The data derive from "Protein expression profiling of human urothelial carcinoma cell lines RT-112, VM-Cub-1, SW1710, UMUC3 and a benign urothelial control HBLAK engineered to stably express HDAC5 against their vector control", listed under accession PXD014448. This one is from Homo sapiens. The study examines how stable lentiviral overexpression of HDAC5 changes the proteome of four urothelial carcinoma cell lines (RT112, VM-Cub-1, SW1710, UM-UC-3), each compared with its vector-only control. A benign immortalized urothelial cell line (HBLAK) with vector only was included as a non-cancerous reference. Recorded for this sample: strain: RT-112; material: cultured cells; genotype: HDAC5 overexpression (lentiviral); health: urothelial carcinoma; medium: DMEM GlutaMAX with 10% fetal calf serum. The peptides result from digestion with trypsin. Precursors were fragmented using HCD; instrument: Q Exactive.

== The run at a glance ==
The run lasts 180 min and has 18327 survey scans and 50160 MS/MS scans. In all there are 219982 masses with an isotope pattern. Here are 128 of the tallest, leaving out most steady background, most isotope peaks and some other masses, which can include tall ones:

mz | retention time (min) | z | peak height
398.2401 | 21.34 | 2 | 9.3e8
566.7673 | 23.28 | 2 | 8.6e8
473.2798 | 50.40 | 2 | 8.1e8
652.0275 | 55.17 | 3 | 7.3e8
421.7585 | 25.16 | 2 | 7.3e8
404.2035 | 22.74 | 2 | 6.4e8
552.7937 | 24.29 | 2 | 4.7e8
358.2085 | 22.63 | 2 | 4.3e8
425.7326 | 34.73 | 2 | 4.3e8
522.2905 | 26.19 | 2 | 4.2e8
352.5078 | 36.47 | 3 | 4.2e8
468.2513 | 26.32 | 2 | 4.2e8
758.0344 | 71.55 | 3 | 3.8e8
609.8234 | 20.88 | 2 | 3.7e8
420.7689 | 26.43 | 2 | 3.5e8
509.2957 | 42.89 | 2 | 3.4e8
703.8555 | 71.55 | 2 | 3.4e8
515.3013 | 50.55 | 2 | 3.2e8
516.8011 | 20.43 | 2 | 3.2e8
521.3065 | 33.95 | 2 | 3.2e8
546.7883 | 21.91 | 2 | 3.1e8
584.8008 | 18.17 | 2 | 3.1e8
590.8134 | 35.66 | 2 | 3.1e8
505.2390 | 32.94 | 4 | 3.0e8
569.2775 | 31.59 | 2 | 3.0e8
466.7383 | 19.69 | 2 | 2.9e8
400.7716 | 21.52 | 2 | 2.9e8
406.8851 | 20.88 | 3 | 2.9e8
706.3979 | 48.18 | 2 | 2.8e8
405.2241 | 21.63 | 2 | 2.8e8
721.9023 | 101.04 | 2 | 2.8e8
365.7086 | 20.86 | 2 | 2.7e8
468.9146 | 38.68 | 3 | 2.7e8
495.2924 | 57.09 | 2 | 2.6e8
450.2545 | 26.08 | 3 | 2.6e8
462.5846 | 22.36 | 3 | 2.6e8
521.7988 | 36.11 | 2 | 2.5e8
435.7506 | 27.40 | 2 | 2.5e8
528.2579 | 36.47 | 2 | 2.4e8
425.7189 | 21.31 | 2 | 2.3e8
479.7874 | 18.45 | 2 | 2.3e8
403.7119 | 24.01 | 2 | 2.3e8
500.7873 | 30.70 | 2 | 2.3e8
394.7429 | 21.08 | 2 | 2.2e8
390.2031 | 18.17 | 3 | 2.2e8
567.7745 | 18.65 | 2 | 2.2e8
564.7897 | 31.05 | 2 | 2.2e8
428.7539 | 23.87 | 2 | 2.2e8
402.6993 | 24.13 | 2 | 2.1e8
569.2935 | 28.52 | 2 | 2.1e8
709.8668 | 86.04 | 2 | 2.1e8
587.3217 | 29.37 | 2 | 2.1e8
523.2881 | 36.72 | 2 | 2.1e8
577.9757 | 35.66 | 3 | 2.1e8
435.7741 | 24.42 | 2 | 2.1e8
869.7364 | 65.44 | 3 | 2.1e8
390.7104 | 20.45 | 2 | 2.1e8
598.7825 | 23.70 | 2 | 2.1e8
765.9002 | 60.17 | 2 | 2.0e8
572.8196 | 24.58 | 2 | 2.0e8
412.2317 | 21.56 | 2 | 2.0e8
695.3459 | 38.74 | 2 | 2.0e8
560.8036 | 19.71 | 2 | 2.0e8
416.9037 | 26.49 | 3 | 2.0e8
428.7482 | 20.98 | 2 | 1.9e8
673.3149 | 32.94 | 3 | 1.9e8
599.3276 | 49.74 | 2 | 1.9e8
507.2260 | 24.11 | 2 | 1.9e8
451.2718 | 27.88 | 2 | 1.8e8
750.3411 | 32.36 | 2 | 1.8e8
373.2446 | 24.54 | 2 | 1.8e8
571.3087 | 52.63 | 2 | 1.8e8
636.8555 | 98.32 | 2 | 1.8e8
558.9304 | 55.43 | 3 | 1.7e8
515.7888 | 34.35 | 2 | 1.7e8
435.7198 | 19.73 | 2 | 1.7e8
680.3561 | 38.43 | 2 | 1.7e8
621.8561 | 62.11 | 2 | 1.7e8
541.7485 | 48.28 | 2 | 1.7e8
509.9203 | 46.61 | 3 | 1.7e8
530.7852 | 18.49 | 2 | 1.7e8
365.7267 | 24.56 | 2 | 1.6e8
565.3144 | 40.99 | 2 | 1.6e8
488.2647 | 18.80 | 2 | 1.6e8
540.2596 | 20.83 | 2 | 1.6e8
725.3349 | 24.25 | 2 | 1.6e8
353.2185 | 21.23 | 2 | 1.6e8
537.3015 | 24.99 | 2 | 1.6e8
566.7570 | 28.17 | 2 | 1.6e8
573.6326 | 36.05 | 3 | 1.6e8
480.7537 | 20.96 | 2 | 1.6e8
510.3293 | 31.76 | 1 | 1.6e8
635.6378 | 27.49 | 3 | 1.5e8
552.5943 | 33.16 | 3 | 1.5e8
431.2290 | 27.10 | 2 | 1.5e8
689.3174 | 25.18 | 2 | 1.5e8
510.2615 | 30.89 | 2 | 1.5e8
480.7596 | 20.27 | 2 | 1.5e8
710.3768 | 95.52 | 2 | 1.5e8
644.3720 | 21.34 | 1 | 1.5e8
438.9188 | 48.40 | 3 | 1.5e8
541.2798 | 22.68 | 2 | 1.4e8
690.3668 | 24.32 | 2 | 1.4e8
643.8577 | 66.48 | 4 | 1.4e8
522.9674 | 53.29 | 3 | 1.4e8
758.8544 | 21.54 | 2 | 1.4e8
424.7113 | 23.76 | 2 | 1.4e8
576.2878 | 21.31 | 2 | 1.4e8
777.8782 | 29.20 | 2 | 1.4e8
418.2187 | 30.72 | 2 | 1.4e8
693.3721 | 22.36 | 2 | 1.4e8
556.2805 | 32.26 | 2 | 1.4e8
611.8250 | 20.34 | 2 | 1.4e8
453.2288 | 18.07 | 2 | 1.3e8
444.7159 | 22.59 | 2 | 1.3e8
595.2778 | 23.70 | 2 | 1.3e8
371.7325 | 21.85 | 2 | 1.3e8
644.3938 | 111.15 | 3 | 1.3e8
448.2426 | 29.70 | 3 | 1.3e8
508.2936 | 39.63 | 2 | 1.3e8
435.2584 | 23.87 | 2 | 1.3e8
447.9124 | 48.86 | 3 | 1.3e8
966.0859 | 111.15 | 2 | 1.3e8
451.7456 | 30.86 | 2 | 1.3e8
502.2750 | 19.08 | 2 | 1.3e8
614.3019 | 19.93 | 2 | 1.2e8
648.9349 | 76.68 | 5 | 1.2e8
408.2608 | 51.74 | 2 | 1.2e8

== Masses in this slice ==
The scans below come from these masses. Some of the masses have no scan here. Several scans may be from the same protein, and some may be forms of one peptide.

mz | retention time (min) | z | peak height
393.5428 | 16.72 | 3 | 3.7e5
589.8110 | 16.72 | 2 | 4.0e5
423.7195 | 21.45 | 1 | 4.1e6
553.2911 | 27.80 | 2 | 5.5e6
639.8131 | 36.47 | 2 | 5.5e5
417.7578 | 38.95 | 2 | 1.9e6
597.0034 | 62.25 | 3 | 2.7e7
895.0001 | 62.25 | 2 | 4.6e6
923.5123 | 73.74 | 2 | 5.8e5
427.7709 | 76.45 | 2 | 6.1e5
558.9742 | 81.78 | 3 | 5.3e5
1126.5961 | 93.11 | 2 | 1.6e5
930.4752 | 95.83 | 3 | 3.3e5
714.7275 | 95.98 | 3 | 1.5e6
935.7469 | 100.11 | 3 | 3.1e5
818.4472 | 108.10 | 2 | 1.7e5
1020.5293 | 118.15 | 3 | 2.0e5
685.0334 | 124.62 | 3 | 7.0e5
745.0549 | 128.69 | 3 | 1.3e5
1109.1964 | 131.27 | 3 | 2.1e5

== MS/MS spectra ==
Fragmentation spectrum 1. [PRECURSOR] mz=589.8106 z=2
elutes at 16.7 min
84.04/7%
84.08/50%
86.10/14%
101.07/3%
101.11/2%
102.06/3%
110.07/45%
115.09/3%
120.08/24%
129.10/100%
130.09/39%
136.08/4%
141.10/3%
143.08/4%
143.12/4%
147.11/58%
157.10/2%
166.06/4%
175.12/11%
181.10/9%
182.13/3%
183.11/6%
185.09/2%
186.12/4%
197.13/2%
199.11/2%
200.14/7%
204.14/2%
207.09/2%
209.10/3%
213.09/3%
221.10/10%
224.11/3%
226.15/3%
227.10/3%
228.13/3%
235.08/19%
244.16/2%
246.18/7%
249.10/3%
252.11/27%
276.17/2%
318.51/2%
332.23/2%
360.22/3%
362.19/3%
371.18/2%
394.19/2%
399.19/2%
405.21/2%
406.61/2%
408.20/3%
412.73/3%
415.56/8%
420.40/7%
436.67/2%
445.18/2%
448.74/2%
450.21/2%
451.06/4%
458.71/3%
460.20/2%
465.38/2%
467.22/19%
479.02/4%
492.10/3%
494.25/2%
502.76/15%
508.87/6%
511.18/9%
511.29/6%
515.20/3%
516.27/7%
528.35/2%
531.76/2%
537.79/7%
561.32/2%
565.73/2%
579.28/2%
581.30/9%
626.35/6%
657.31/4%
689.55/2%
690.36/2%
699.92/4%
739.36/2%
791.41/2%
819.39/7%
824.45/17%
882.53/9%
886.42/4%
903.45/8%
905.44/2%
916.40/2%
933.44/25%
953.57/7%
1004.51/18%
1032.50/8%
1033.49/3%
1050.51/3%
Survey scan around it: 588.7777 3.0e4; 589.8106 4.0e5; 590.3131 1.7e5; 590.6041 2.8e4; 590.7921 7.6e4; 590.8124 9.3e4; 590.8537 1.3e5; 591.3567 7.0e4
Best hit: FKEREENVK [confident]
Source protein: Cullin-associated NEDD8-dissociated protein 1 (CAND1, Q86VP6) (or a close relative)
Peak labels:
  84.04 E-H2O immonium
  84.08 K-NH3 immonium
  101.11 K immonium
  102.06 E immonium
  120.08 F immonium
  129.10 y1-H2O
  130.09 y1-NH3
  147.11 y1
  246.18 y2
  276.17 b2
  360.22 y3
  405.21 b3
  458.71 b7-NH3++
  467.22 b7++
  516.27 y8++
  561.32 b4
  581.30 precursor-NH3++
  690.36 b5
  819.39 b6
  886.42 y7-NH3
  903.45 y7
  905.44 a7
  916.40 b7-NH3
  933.44 b7
  1004.51 a8
  1032.50 b8

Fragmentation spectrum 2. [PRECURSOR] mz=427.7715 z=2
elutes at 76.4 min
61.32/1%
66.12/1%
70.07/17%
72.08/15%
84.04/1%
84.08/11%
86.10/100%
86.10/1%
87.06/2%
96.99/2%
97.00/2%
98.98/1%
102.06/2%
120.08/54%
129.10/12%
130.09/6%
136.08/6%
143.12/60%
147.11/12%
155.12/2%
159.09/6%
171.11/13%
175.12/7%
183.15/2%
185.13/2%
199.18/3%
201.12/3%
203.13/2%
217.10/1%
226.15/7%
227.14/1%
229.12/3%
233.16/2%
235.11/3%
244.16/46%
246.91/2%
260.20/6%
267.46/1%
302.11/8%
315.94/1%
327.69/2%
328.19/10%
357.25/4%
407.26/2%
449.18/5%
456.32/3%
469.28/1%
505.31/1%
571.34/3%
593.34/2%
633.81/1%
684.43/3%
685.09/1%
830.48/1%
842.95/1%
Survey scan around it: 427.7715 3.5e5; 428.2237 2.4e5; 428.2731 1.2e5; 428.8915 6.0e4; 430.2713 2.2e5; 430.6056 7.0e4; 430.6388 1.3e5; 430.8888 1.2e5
Best hit: GLLDVLPK [confident]
Source protein: E3 ubiquitin-protein ligase UBR5 (UBR5, O95071)
Peak labels:
  70.07 P immonium
  72.08 V immonium
  84.08 K-NH3 immonium
  86.10 L/I immonium
  129.10 y1-H2O
  130.09 y1-NH3
  143.12 a2
  147.11 y1
  171.11 b2
  201.12 int LD-CO
  226.15 y2-H2O
  227.14 y2-NH3
  229.12 int LD
  244.16 y2
  328.19 int LDV
  357.25 y3
  456.32 y4
  571.34 y5
  684.43 y6

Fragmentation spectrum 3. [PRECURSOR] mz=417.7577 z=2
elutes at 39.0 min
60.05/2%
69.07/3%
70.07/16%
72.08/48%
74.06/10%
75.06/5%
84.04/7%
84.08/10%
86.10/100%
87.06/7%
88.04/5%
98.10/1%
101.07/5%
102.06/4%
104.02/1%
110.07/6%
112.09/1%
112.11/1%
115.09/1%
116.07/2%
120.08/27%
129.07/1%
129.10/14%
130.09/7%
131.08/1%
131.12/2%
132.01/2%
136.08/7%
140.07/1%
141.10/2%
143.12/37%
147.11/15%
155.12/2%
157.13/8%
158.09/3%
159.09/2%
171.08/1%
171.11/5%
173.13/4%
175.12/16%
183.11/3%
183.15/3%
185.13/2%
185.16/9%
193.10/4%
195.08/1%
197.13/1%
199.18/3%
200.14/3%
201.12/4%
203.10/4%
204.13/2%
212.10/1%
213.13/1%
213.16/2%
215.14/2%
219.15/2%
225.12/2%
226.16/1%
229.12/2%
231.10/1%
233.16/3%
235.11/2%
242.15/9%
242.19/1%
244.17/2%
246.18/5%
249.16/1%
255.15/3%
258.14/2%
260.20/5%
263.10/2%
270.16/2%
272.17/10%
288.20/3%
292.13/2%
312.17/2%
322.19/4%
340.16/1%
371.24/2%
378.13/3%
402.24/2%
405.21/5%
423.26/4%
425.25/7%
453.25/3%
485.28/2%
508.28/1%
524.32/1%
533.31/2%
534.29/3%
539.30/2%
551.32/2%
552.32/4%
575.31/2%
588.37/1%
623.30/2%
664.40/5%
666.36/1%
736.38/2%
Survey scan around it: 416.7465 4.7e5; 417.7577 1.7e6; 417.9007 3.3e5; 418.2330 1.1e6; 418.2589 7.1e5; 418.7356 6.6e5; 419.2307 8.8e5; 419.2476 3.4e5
Best hit: GIIQYLK [confident]
Source protein: Endoplasmic reticulum aminopeptidase 2 (ERAP2, Q6P179)
Peak labels:
  84.04 Q-NH3 immonium
  84.08 K-NH3 immonium
  86.10 L/I immonium
  101.07 Q immonium
  129.10 y1-H2O
  130.09 y1-NH3
  136.08 Y immonium
  143.12 a2
  147.11 y1
  171.11 b2
  242.19 y2-H2O
  260.20 y2
  405.21 int IQY
  423.26 y3
  533.31 y4-H2O
  534.29 y4-NH3
  551.32 y4
  575.31 b5
  664.40 y5

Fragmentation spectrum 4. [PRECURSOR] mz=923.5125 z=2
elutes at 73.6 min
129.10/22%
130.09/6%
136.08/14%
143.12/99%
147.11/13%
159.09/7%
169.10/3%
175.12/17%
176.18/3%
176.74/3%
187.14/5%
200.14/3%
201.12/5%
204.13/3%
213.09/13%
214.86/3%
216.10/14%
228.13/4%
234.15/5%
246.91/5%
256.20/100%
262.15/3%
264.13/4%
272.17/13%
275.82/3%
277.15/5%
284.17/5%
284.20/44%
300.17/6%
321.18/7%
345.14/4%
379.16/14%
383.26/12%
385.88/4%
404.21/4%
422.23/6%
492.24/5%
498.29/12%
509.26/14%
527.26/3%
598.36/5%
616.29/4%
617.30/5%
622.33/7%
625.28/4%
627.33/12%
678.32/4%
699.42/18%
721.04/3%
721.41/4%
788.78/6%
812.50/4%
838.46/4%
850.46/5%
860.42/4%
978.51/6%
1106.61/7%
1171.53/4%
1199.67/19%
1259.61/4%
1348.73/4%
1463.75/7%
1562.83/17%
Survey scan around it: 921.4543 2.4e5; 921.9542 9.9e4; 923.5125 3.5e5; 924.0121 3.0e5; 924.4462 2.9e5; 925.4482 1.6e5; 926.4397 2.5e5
Best hit: (cam)-IIVDELKQEVISTSSK [fairly confident]
Source protein: Small ribosomal subunit protein RACK1 (RACK1, P63244)
Peak labels:
  129.10 y1-H2O
  130.09 y1-NH3
  143.12 a1
  147.11 y1
  201.12 int IS
  234.15 y2
  256.20 a2
  284.20 b2
  321.18 y3
  383.26 b3
  404.21 y4-H2O
  422.23 y4
  498.29 b4
  509.26 y5
  622.33 y6
  627.33 b5
  721.41 y7
  838.46 y15++
  850.46 y8
  978.51 y9
  1106.61 y10
  1348.73 y12
  1463.75 y13
  1562.83 y14

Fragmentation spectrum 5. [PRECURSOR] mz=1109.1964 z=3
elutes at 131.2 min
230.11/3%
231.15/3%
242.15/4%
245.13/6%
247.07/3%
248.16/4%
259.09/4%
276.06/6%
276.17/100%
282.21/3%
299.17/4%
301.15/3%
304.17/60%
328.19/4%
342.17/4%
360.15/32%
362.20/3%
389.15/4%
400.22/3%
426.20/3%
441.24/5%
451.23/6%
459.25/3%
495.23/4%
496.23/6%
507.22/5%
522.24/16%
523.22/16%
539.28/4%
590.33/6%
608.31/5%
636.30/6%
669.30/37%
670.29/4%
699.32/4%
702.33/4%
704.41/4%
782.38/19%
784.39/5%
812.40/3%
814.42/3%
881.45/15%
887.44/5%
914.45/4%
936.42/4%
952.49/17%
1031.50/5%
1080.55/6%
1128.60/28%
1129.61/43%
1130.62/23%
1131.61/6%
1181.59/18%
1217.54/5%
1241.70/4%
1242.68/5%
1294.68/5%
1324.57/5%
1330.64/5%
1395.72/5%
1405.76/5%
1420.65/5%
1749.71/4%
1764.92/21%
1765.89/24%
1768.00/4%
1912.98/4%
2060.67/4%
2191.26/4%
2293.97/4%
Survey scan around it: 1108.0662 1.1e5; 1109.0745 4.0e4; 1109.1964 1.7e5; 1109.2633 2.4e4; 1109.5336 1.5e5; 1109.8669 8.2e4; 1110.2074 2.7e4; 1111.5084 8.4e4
Best hit: EEWKFDTLC(cam)DLYDTLTITQAVIFC(cam)NTK via the M+1 peak [confident]
Source protein: Eukaryotic initiation factor 4A-III (EIF4A3, P38919)
Peak labels:
  248.16 y2
  259.09 b2
  299.17 int QAV
  301.15 int TQA
  362.20 y3
  389.15 int LC(cam)D
  441.24 y7++
  522.24 y4
  669.30 y5
  702.33 b5-H2O
  782.38 y6
  881.45 y7
  936.42 b7
  952.49 y8
  1031.50 b8-H2O
  1080.55 y9
  1181.59 y10
  1294.68 y11
  1324.57 b10
  1395.72 y12

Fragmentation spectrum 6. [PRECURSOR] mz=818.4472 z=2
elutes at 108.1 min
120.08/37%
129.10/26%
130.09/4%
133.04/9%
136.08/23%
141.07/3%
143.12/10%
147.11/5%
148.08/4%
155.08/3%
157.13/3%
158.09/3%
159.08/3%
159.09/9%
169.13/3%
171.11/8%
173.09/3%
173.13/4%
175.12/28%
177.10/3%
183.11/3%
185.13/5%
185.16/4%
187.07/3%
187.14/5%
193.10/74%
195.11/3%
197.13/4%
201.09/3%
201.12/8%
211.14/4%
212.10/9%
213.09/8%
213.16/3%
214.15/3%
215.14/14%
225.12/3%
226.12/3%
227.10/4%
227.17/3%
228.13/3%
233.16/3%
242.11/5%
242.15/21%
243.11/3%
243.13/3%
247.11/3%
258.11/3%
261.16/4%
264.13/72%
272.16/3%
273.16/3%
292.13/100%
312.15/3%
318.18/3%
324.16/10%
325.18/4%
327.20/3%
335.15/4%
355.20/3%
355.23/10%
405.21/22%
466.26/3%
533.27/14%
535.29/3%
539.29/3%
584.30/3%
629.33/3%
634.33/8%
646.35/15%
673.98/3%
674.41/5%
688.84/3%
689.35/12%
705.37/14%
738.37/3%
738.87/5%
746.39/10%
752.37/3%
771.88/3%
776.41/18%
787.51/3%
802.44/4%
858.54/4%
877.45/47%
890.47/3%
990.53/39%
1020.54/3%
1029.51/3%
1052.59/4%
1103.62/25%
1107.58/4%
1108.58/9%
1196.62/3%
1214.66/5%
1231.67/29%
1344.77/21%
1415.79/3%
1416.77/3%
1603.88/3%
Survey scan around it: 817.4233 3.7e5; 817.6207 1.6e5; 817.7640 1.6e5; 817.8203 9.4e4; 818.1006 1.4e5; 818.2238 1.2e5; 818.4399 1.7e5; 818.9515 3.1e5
Best hit: (cam)-YAIQLITAASLVC(cam)R [fairly confident]
Source protein: RuvB-like 2 (RUVBL2, Q9Y230)
Peak labels:
  133.04 C(cam) immonium
  136.08 Y immonium
  141.07 int AS-H2O
  155.08 int TA-H2O
  157.13 int AI-CO
  158.09 y1-NH3
  159.08 int AS
  173.09 int TA
  173.13 int SL-CO
  175.12 y1
  183.11 int SL-H2O
  185.13 int AI
  185.16 int LV-CO
  187.14 int IT-CO
  193.10 a1
  197.13 int IT-H2O
  201.12 int SL
  213.16 int LV
  214.15 int IQ-CO
  215.14 int IT
  227.17 int LI
  242.15 int IQ
  264.13 a2
  292.13 b2
  335.15 y2
  355.23 int IQL
  405.21 b3
  533.27 b4
  629.33 b5-NH3
  634.33 y5
  646.35 b5
  705.37 y6
  776.41 y7
  877.45 y8
  990.53 y9
  1103.62 y10
  1214.66 y11-NH3
  1231.67 y11
  1344.77 y12
  1415.79 y13

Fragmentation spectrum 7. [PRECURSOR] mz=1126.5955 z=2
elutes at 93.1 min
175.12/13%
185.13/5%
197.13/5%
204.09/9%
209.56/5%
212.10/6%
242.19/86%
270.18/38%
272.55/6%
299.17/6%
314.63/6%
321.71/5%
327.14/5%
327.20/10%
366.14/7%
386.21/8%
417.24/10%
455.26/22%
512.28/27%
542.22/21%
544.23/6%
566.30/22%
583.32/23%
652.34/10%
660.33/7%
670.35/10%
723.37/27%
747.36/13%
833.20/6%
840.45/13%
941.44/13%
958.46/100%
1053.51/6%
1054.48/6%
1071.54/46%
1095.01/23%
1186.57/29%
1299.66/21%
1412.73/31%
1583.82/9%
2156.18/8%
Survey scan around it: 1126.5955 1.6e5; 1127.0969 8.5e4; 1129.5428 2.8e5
Best hit: (cam)-LVGQGASAVLLDLPNSGGEAQAK [leaning]
Source protein: 3-hydroxyacyl-CoA dehydrogenase type-2 (HSD17B10, Q99714), if the peptide is right
Peak labels:
  212.10 int PN
  242.19 a2
  270.18 b2
  327.20 b3
  417.24 y4
  455.26 b4
  512.28 b5
  542.22 int PNSGGE
  566.30 b6-NH3
  583.32 b6
  652.34 b7-H2O
  660.33 y7
  670.35 b7
  723.37 b8-H2O
  747.36 y8
  840.45 b9
  941.44 y10-NH3
  958.46 y10
  1071.54 y11
  1186.57 y12
  1299.66 y13
  1412.73 y14

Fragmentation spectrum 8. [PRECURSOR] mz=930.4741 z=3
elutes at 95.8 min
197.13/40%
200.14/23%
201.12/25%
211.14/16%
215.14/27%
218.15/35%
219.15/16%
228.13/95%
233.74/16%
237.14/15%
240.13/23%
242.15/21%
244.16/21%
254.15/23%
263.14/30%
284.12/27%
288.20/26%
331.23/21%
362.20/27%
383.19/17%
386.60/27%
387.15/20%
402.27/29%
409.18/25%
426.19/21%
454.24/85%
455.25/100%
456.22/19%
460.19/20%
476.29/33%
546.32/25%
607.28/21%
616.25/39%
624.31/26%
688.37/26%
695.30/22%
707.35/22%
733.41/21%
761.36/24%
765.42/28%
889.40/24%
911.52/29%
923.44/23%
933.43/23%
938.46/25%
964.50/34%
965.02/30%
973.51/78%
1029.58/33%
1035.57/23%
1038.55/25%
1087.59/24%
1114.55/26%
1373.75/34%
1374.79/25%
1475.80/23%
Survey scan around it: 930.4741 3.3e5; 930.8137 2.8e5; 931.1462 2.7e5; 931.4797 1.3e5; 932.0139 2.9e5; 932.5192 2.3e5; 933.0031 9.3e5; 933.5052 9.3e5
Best hit: (cam)-LGNNC(cam)VFAPADVTSEKDVQTALALAK [tentative]
Source protein: 3-hydroxyacyl-CoA dehydrogenase type-2 (HSD17B10, Q99714), if the peptide is right
Peak labels:
  200.14 a2
  201.12 y2-NH3
  218.15 y2
  228.13 b2
  240.13 int APA
  284.12 int PAD
  331.23 y3
  402.27 y4
  456.22 b4
  616.25 b5
  933.43 b8
  964.50 y19++
  1029.58 y10
  1087.59 y21++
  1373.75 y13

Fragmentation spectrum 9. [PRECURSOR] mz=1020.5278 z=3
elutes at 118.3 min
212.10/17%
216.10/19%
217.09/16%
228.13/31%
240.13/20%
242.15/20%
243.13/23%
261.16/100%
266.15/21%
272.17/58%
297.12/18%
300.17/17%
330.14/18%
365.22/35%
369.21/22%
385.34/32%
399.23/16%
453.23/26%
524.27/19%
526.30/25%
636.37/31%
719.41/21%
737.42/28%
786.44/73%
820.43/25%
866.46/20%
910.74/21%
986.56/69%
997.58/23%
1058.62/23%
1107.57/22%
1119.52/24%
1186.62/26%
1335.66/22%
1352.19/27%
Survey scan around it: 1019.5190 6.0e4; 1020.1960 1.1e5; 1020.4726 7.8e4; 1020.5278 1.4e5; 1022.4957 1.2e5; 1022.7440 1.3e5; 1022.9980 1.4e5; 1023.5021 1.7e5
Best hit: ELLTRHC(cam)QLLETPESWAKETFLTQK via the M+1 peak [tentative]
Source protein: Nuclear pore complex protein Nup98-Nup96 (NUP98, P52948), if the peptide is right
Peak labels:
  243.13 b2
  369.21 y6++
  636.37 y5
  719.41 y6-H2O
  737.42 y6
  866.46 y7
  1352.19 y22++

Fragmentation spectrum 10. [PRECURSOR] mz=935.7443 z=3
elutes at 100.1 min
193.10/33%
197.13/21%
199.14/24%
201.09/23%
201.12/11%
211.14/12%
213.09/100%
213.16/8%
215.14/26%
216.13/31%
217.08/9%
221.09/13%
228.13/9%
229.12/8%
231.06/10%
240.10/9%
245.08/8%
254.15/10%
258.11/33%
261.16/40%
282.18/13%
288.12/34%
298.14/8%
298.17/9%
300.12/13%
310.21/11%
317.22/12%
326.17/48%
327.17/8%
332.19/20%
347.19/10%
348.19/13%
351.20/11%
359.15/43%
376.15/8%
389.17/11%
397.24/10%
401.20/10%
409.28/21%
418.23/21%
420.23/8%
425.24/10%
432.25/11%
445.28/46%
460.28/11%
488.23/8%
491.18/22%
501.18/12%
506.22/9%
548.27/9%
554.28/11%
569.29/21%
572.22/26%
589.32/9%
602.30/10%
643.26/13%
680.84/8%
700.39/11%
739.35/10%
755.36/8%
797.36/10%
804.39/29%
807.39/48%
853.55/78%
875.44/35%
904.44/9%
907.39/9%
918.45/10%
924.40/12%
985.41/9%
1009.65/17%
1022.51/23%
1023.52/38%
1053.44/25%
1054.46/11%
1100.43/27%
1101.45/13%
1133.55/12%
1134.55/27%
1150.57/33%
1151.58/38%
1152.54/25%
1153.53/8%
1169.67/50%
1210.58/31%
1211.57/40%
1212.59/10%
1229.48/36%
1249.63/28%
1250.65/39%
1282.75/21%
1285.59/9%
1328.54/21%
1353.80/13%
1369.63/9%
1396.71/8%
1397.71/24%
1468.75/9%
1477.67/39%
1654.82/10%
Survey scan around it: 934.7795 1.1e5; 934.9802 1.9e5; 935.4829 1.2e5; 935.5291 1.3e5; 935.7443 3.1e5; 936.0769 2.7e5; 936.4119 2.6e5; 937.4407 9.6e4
Best hit: APLATGEDDDDEVPDLVENFDEASKN [fairly confident]
Source protein: Transcription factor BTF3 (BTF3, P20290)
Peak labels:
  261.16 y2
  282.18 b3
  348.19 y3
  548.27 y5
  739.35 y13++
  755.36 b8
  907.39 y8-NH3
  924.40 y8
  985.41 b10
  1053.44 y9
  1100.43 b11
  1229.48 b12
  1328.54 b13
  1477.67 y13

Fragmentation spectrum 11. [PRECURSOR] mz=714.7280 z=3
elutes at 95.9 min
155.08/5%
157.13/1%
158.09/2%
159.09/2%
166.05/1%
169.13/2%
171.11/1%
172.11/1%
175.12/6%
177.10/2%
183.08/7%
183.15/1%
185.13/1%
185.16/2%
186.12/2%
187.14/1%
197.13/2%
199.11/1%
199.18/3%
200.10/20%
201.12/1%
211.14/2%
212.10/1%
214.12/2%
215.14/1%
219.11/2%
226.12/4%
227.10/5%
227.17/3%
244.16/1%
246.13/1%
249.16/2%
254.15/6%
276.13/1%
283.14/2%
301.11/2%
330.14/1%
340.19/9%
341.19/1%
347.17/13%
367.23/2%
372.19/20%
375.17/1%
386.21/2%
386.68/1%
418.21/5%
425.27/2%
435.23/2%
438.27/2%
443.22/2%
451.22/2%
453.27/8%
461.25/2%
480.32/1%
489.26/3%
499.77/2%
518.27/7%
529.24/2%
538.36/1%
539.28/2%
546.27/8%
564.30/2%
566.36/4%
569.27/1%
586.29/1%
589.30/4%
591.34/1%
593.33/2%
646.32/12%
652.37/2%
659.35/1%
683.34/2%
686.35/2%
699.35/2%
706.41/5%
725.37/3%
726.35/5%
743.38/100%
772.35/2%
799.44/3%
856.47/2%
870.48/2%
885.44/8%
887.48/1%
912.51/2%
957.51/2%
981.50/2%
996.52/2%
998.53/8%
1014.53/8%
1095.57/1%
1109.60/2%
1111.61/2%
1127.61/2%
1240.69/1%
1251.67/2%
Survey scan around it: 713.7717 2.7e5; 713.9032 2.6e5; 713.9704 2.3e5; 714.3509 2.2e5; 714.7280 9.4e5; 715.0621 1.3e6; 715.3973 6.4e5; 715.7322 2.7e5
Best hit: not identified

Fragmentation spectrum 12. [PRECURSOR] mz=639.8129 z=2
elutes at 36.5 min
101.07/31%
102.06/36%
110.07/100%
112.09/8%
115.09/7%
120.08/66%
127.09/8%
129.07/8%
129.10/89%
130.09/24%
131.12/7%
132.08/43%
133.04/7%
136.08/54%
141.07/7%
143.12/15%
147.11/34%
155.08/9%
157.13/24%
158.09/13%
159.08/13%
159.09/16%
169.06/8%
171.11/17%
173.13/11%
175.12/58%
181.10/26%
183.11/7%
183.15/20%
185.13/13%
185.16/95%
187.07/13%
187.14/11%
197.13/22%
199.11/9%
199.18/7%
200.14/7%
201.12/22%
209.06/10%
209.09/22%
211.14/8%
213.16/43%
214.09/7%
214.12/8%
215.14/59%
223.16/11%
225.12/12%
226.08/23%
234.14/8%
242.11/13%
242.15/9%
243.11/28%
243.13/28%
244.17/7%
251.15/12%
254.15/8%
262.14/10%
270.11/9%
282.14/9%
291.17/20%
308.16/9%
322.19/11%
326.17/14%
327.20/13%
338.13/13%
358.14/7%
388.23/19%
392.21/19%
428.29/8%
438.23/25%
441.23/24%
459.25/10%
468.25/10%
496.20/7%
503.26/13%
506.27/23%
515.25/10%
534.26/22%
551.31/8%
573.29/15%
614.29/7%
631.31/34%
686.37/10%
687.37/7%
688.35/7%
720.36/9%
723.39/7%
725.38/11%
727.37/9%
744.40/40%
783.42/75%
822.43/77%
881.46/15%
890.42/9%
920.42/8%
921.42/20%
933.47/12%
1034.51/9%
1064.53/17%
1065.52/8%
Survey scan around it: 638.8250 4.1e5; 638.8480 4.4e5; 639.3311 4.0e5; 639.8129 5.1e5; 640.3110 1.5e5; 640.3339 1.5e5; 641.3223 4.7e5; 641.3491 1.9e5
Best hit: (pyro)-QPEGTPLNHFR [confident]
Source protein: Enhancer of mRNA-decapping protein 4 (EDC4, Q6P2E9)
Peak labels:
  101.07 Q immonium
  102.06 E immonium
  110.07 H immonium
  112.09 R-NH3 immonium
  120.08 F immonium
  158.09 y1-NH3
  175.12 y1
  181.10 a2
  209.09 b2
  322.19 y2
  338.13 b3
  392.21 y6++
  441.23 y3-H2O
  459.25 y3
  496.20 b5
  573.29 y4
  686.37 y5
  783.42 y6
Likely interfering peptide: IVNQPSSLFGSK/2 at m/z 638.85, with y1 147.11, b2 213.16, y2 234.14, y3 291.17, b3 327.20, y4 438.23, y7 725.38, y8 822.43, y10 1064.53

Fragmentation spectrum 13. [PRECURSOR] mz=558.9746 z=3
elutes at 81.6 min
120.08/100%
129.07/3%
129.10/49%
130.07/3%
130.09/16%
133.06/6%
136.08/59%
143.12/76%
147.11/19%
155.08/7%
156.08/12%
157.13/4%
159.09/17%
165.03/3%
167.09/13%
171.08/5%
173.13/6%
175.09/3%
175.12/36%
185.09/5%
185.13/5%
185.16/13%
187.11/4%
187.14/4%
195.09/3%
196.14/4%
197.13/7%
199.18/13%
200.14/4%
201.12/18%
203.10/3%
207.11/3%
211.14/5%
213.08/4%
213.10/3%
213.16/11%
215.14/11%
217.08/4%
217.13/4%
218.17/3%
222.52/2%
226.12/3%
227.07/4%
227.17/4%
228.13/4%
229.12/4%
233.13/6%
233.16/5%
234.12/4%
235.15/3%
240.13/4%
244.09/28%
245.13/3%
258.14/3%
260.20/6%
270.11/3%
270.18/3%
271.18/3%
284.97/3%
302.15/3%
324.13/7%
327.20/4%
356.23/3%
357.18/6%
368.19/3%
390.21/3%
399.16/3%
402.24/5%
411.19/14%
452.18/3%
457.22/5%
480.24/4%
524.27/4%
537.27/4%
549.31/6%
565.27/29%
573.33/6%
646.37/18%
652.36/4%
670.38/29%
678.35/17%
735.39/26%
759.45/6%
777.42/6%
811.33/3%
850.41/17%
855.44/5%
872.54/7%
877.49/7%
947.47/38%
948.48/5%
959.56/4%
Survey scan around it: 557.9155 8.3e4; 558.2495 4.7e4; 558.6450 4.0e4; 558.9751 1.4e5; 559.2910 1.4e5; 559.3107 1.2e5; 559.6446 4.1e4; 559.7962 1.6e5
Best hit: (cam)-HEQILVLDPPTDLK [leaning]; H(cam)EQILVLDPPTDLK [doubtful]
Same sequence; the site is what is uncertain.
Source protein: Vesicle-associated membrane protein-associated protein A (VAPA, Q9P0L0)
Peak labels (top candidate):
  129.10 y1-H2O
  130.09 y1-NH3
  147.11 y1
  167.09 a1
  195.09 b1
  260.20 y2
  324.13 b2
  452.18 b3
  565.27 b4
  573.33 y5
  652.36 y6-H2O
  670.38 y6
  678.35 b5
  777.42 b6

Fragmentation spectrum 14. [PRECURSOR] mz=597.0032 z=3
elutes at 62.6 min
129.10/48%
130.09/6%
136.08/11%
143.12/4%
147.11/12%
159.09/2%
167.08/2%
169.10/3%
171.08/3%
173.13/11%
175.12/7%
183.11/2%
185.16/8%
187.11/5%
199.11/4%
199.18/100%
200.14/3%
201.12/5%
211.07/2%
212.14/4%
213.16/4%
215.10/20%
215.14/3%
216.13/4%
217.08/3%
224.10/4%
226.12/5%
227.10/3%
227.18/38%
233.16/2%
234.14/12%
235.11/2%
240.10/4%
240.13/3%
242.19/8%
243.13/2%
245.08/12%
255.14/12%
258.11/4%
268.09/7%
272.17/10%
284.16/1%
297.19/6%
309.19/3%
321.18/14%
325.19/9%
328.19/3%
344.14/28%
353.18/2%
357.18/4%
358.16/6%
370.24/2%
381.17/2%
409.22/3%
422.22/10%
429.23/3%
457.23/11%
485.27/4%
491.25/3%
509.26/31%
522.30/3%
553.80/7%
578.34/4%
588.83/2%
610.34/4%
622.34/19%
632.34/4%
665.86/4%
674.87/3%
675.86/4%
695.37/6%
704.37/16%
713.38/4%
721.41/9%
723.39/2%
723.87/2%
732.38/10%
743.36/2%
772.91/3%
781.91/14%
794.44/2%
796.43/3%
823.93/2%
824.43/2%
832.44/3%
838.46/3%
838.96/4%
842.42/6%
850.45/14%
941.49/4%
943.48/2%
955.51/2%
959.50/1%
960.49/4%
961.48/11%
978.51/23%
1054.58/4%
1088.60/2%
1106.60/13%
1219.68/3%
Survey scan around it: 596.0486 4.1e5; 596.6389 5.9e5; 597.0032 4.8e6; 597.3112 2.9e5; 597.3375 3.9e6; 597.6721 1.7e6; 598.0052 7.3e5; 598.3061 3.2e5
Against scan 4, the neutral mass is about 57.02 Da lighter. Recurring here: that scan's y4, y5, y6, y7, y8, y9, y10 and y15++. Shifted by that mass: scan 4's b2 to 227.18.
Best hit: IIVDELKQEVISTSSK [confident]
Source protein: Small ribosomal subunit protein RACK1 (RACK1, P63244)
Peak labels:
  129.10 y1-H2O
  130.09 y1-NH3
  147.11 y1
  173.13 int IS-CO
  183.11 int IS-H2O
  185.16 int IV-CO
  187.11 int VD-CO
  199.18 a2
  201.12 int IS
  213.16 int IV
  215.10 int VD
  215.14 int EL-CO
  216.13 y2-H2O
  217.08 int DE-CO
  227.18 b2
  234.14 y2
  240.10 int QE-H2O
  242.19 int LK
  243.13 int EL
  245.08 int DE
  258.11 int QE
  321.18 y3
  328.19 int IVD
  344.14 int VDE
  357.18 int QEV
  358.16 int DEL
  370.24 int LKQ
  422.22 y4
  429.23 int EVIS
  457.23 int IVDE
  485.27 int KQEV
  491.25 y5-H2O
  509.26 y5
  553.80 y10++
  610.34 y11++
  622.34 y6
  665.86 y12-H2O++
  674.87 y12++
  721.41 y7
  723.87 y13-NH3++
  732.38 y13++
  772.91 y14-H2O++
  781.91 y14++
  832.44 y8-H2O
  838.46 y15++
  838.96 y15++ 13C
  850.45 y8
  960.49 y9-H2O
  961.48 y9-NH3
  978.51 y9
  1106.60 y10
  1219.68 y11

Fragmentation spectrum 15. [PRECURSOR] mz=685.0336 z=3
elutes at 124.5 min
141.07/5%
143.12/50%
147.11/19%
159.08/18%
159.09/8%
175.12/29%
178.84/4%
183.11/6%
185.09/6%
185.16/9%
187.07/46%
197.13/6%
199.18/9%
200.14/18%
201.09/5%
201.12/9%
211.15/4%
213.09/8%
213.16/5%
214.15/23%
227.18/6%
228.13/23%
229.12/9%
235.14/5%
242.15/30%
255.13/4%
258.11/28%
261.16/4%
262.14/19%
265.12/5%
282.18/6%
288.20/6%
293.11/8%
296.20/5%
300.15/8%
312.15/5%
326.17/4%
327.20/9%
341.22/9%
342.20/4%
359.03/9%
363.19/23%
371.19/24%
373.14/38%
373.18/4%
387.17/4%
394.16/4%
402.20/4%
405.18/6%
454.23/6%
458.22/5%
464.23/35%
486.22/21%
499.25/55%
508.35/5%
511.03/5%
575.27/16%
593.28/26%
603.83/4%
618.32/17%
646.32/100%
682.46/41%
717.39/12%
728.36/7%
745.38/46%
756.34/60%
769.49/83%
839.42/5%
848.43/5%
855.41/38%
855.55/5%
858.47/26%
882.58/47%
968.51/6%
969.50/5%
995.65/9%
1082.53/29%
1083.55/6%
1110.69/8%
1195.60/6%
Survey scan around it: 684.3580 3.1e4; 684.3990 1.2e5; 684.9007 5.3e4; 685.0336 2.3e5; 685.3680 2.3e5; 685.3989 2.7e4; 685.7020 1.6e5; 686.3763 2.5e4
Best hit: (cam)-LAEQFVLLNLVYETTDK [leaning]
Source protein: Anterior gradient protein 2 homolog (AGR2, O95994), if the peptide is right
Peak labels:
  143.12 a1
  147.11 y1
  185.16 int VL-CO
  199.18 int LL-CO
  200.14 int LN-CO
  201.09 int AE
  213.16 int VL
  214.15 a2
  227.18 int LL
  228.13 int LN
  242.15 b2
  258.11 int EQ
  262.14 y2
  265.12 int YE-CO
  293.11 int YE
  327.20 int NLV
  341.22 int LLN
  363.19 y3
  371.19 b3
  387.17 int EQF-H2O
  394.16 int YET
  405.18 int EQF
  464.23 y4
  499.25 b4
  575.27 y5-H2O
  593.28 y5
  646.32 b5
  717.39 a6
  728.36 b6-NH3
  745.38 b6
  756.34 y6
  855.41 y7
  858.47 b7
  1082.53 y9
  1195.60 y10

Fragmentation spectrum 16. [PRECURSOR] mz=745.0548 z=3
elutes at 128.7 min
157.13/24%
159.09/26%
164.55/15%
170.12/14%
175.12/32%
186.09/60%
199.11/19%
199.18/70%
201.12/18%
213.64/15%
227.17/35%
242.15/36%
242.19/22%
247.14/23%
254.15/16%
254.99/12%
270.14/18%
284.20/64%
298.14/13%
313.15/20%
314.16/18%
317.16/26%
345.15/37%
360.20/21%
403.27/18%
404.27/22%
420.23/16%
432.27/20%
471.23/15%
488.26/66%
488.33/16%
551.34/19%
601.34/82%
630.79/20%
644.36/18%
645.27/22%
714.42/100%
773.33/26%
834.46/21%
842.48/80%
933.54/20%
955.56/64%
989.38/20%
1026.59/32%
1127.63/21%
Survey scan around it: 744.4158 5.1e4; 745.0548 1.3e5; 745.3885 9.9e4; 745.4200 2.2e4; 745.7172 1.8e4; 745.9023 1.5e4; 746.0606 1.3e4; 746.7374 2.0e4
Best hit: (cam)-TWWNQFSVTALQLLQANR [leaning]
Source protein: Synaptic vesicle membrane protein VAT-1 homolog (VAT1, Q99536), if the peptide is right
Peak labels:
  159.09 W immonium
  175.12 y1
  186.09 int AN
  199.18 int LL-CO
  201.12 int VT
  227.17 int LL
  242.15 int LQ
  317.16 a2
  345.15 b2
  360.20 y3
  471.23 y4-NH3
  488.26 y4
  601.34 y5
  645.27 b4
  714.42 y6
  773.33 b5
  842.48 y7
  955.56 y8
  1026.59 y9

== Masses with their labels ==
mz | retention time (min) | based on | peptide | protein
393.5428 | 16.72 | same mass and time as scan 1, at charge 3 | FKEREENVK | CAND1 (or a close relative)
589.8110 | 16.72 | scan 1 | FKEREENVK | CAND1 (or a close relative)
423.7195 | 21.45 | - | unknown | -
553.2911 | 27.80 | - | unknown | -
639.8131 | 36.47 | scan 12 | (pyro)-QPEGTPLNHFR | EDC4
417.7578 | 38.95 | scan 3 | GIIQYLK | ERAP2
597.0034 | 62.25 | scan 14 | IIVDELKQEVISTSSK | RACK1
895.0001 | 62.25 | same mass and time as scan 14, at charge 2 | IIVDELKQEVISTSSK | RACK1
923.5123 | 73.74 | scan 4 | (cam)-IIVDELKQEVISTSSK | RACK1
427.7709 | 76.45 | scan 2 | GLLDVLPK | UBR5
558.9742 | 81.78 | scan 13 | (cam)-HEQILVLDPPTDLK (site uncertain) | VAPA
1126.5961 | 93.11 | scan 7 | (cam)-LVGQGASAVLLDLPNSGGEAQAK (uncertain) | HSD17B10, if the peptide is right
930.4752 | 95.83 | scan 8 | (cam)-LGNNC(cam)VFAPADVTSEKDVQTALALAK (only a guess) | HSD17B10, if the peptide is right
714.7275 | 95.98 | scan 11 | unknown | -
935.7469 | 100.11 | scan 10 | APLATGEDDDDEVPDLVENFDEASKN | BTF3
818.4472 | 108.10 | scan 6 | (cam)-YAIQLITAASLVC(cam)R | RUVBL2
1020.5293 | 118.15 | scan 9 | ELLTRHC(cam)QLLETPESWAKETFLTQK via the M+1 peak (uncertain) | NUP98, if the peptide is right
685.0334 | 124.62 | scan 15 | (cam)-LAEQFVLLNLVYETTDK (uncertain) | AGR2, if the peptide is right
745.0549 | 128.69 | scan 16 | (cam)-TWWNQFSVTALQLLQANR (uncertain) | VAT1, if the peptide is right
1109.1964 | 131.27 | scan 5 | EEWKFDTLC(cam)DLYDTLTITQAVIFC(cam)NTK via the M+1 peak | EIF4A3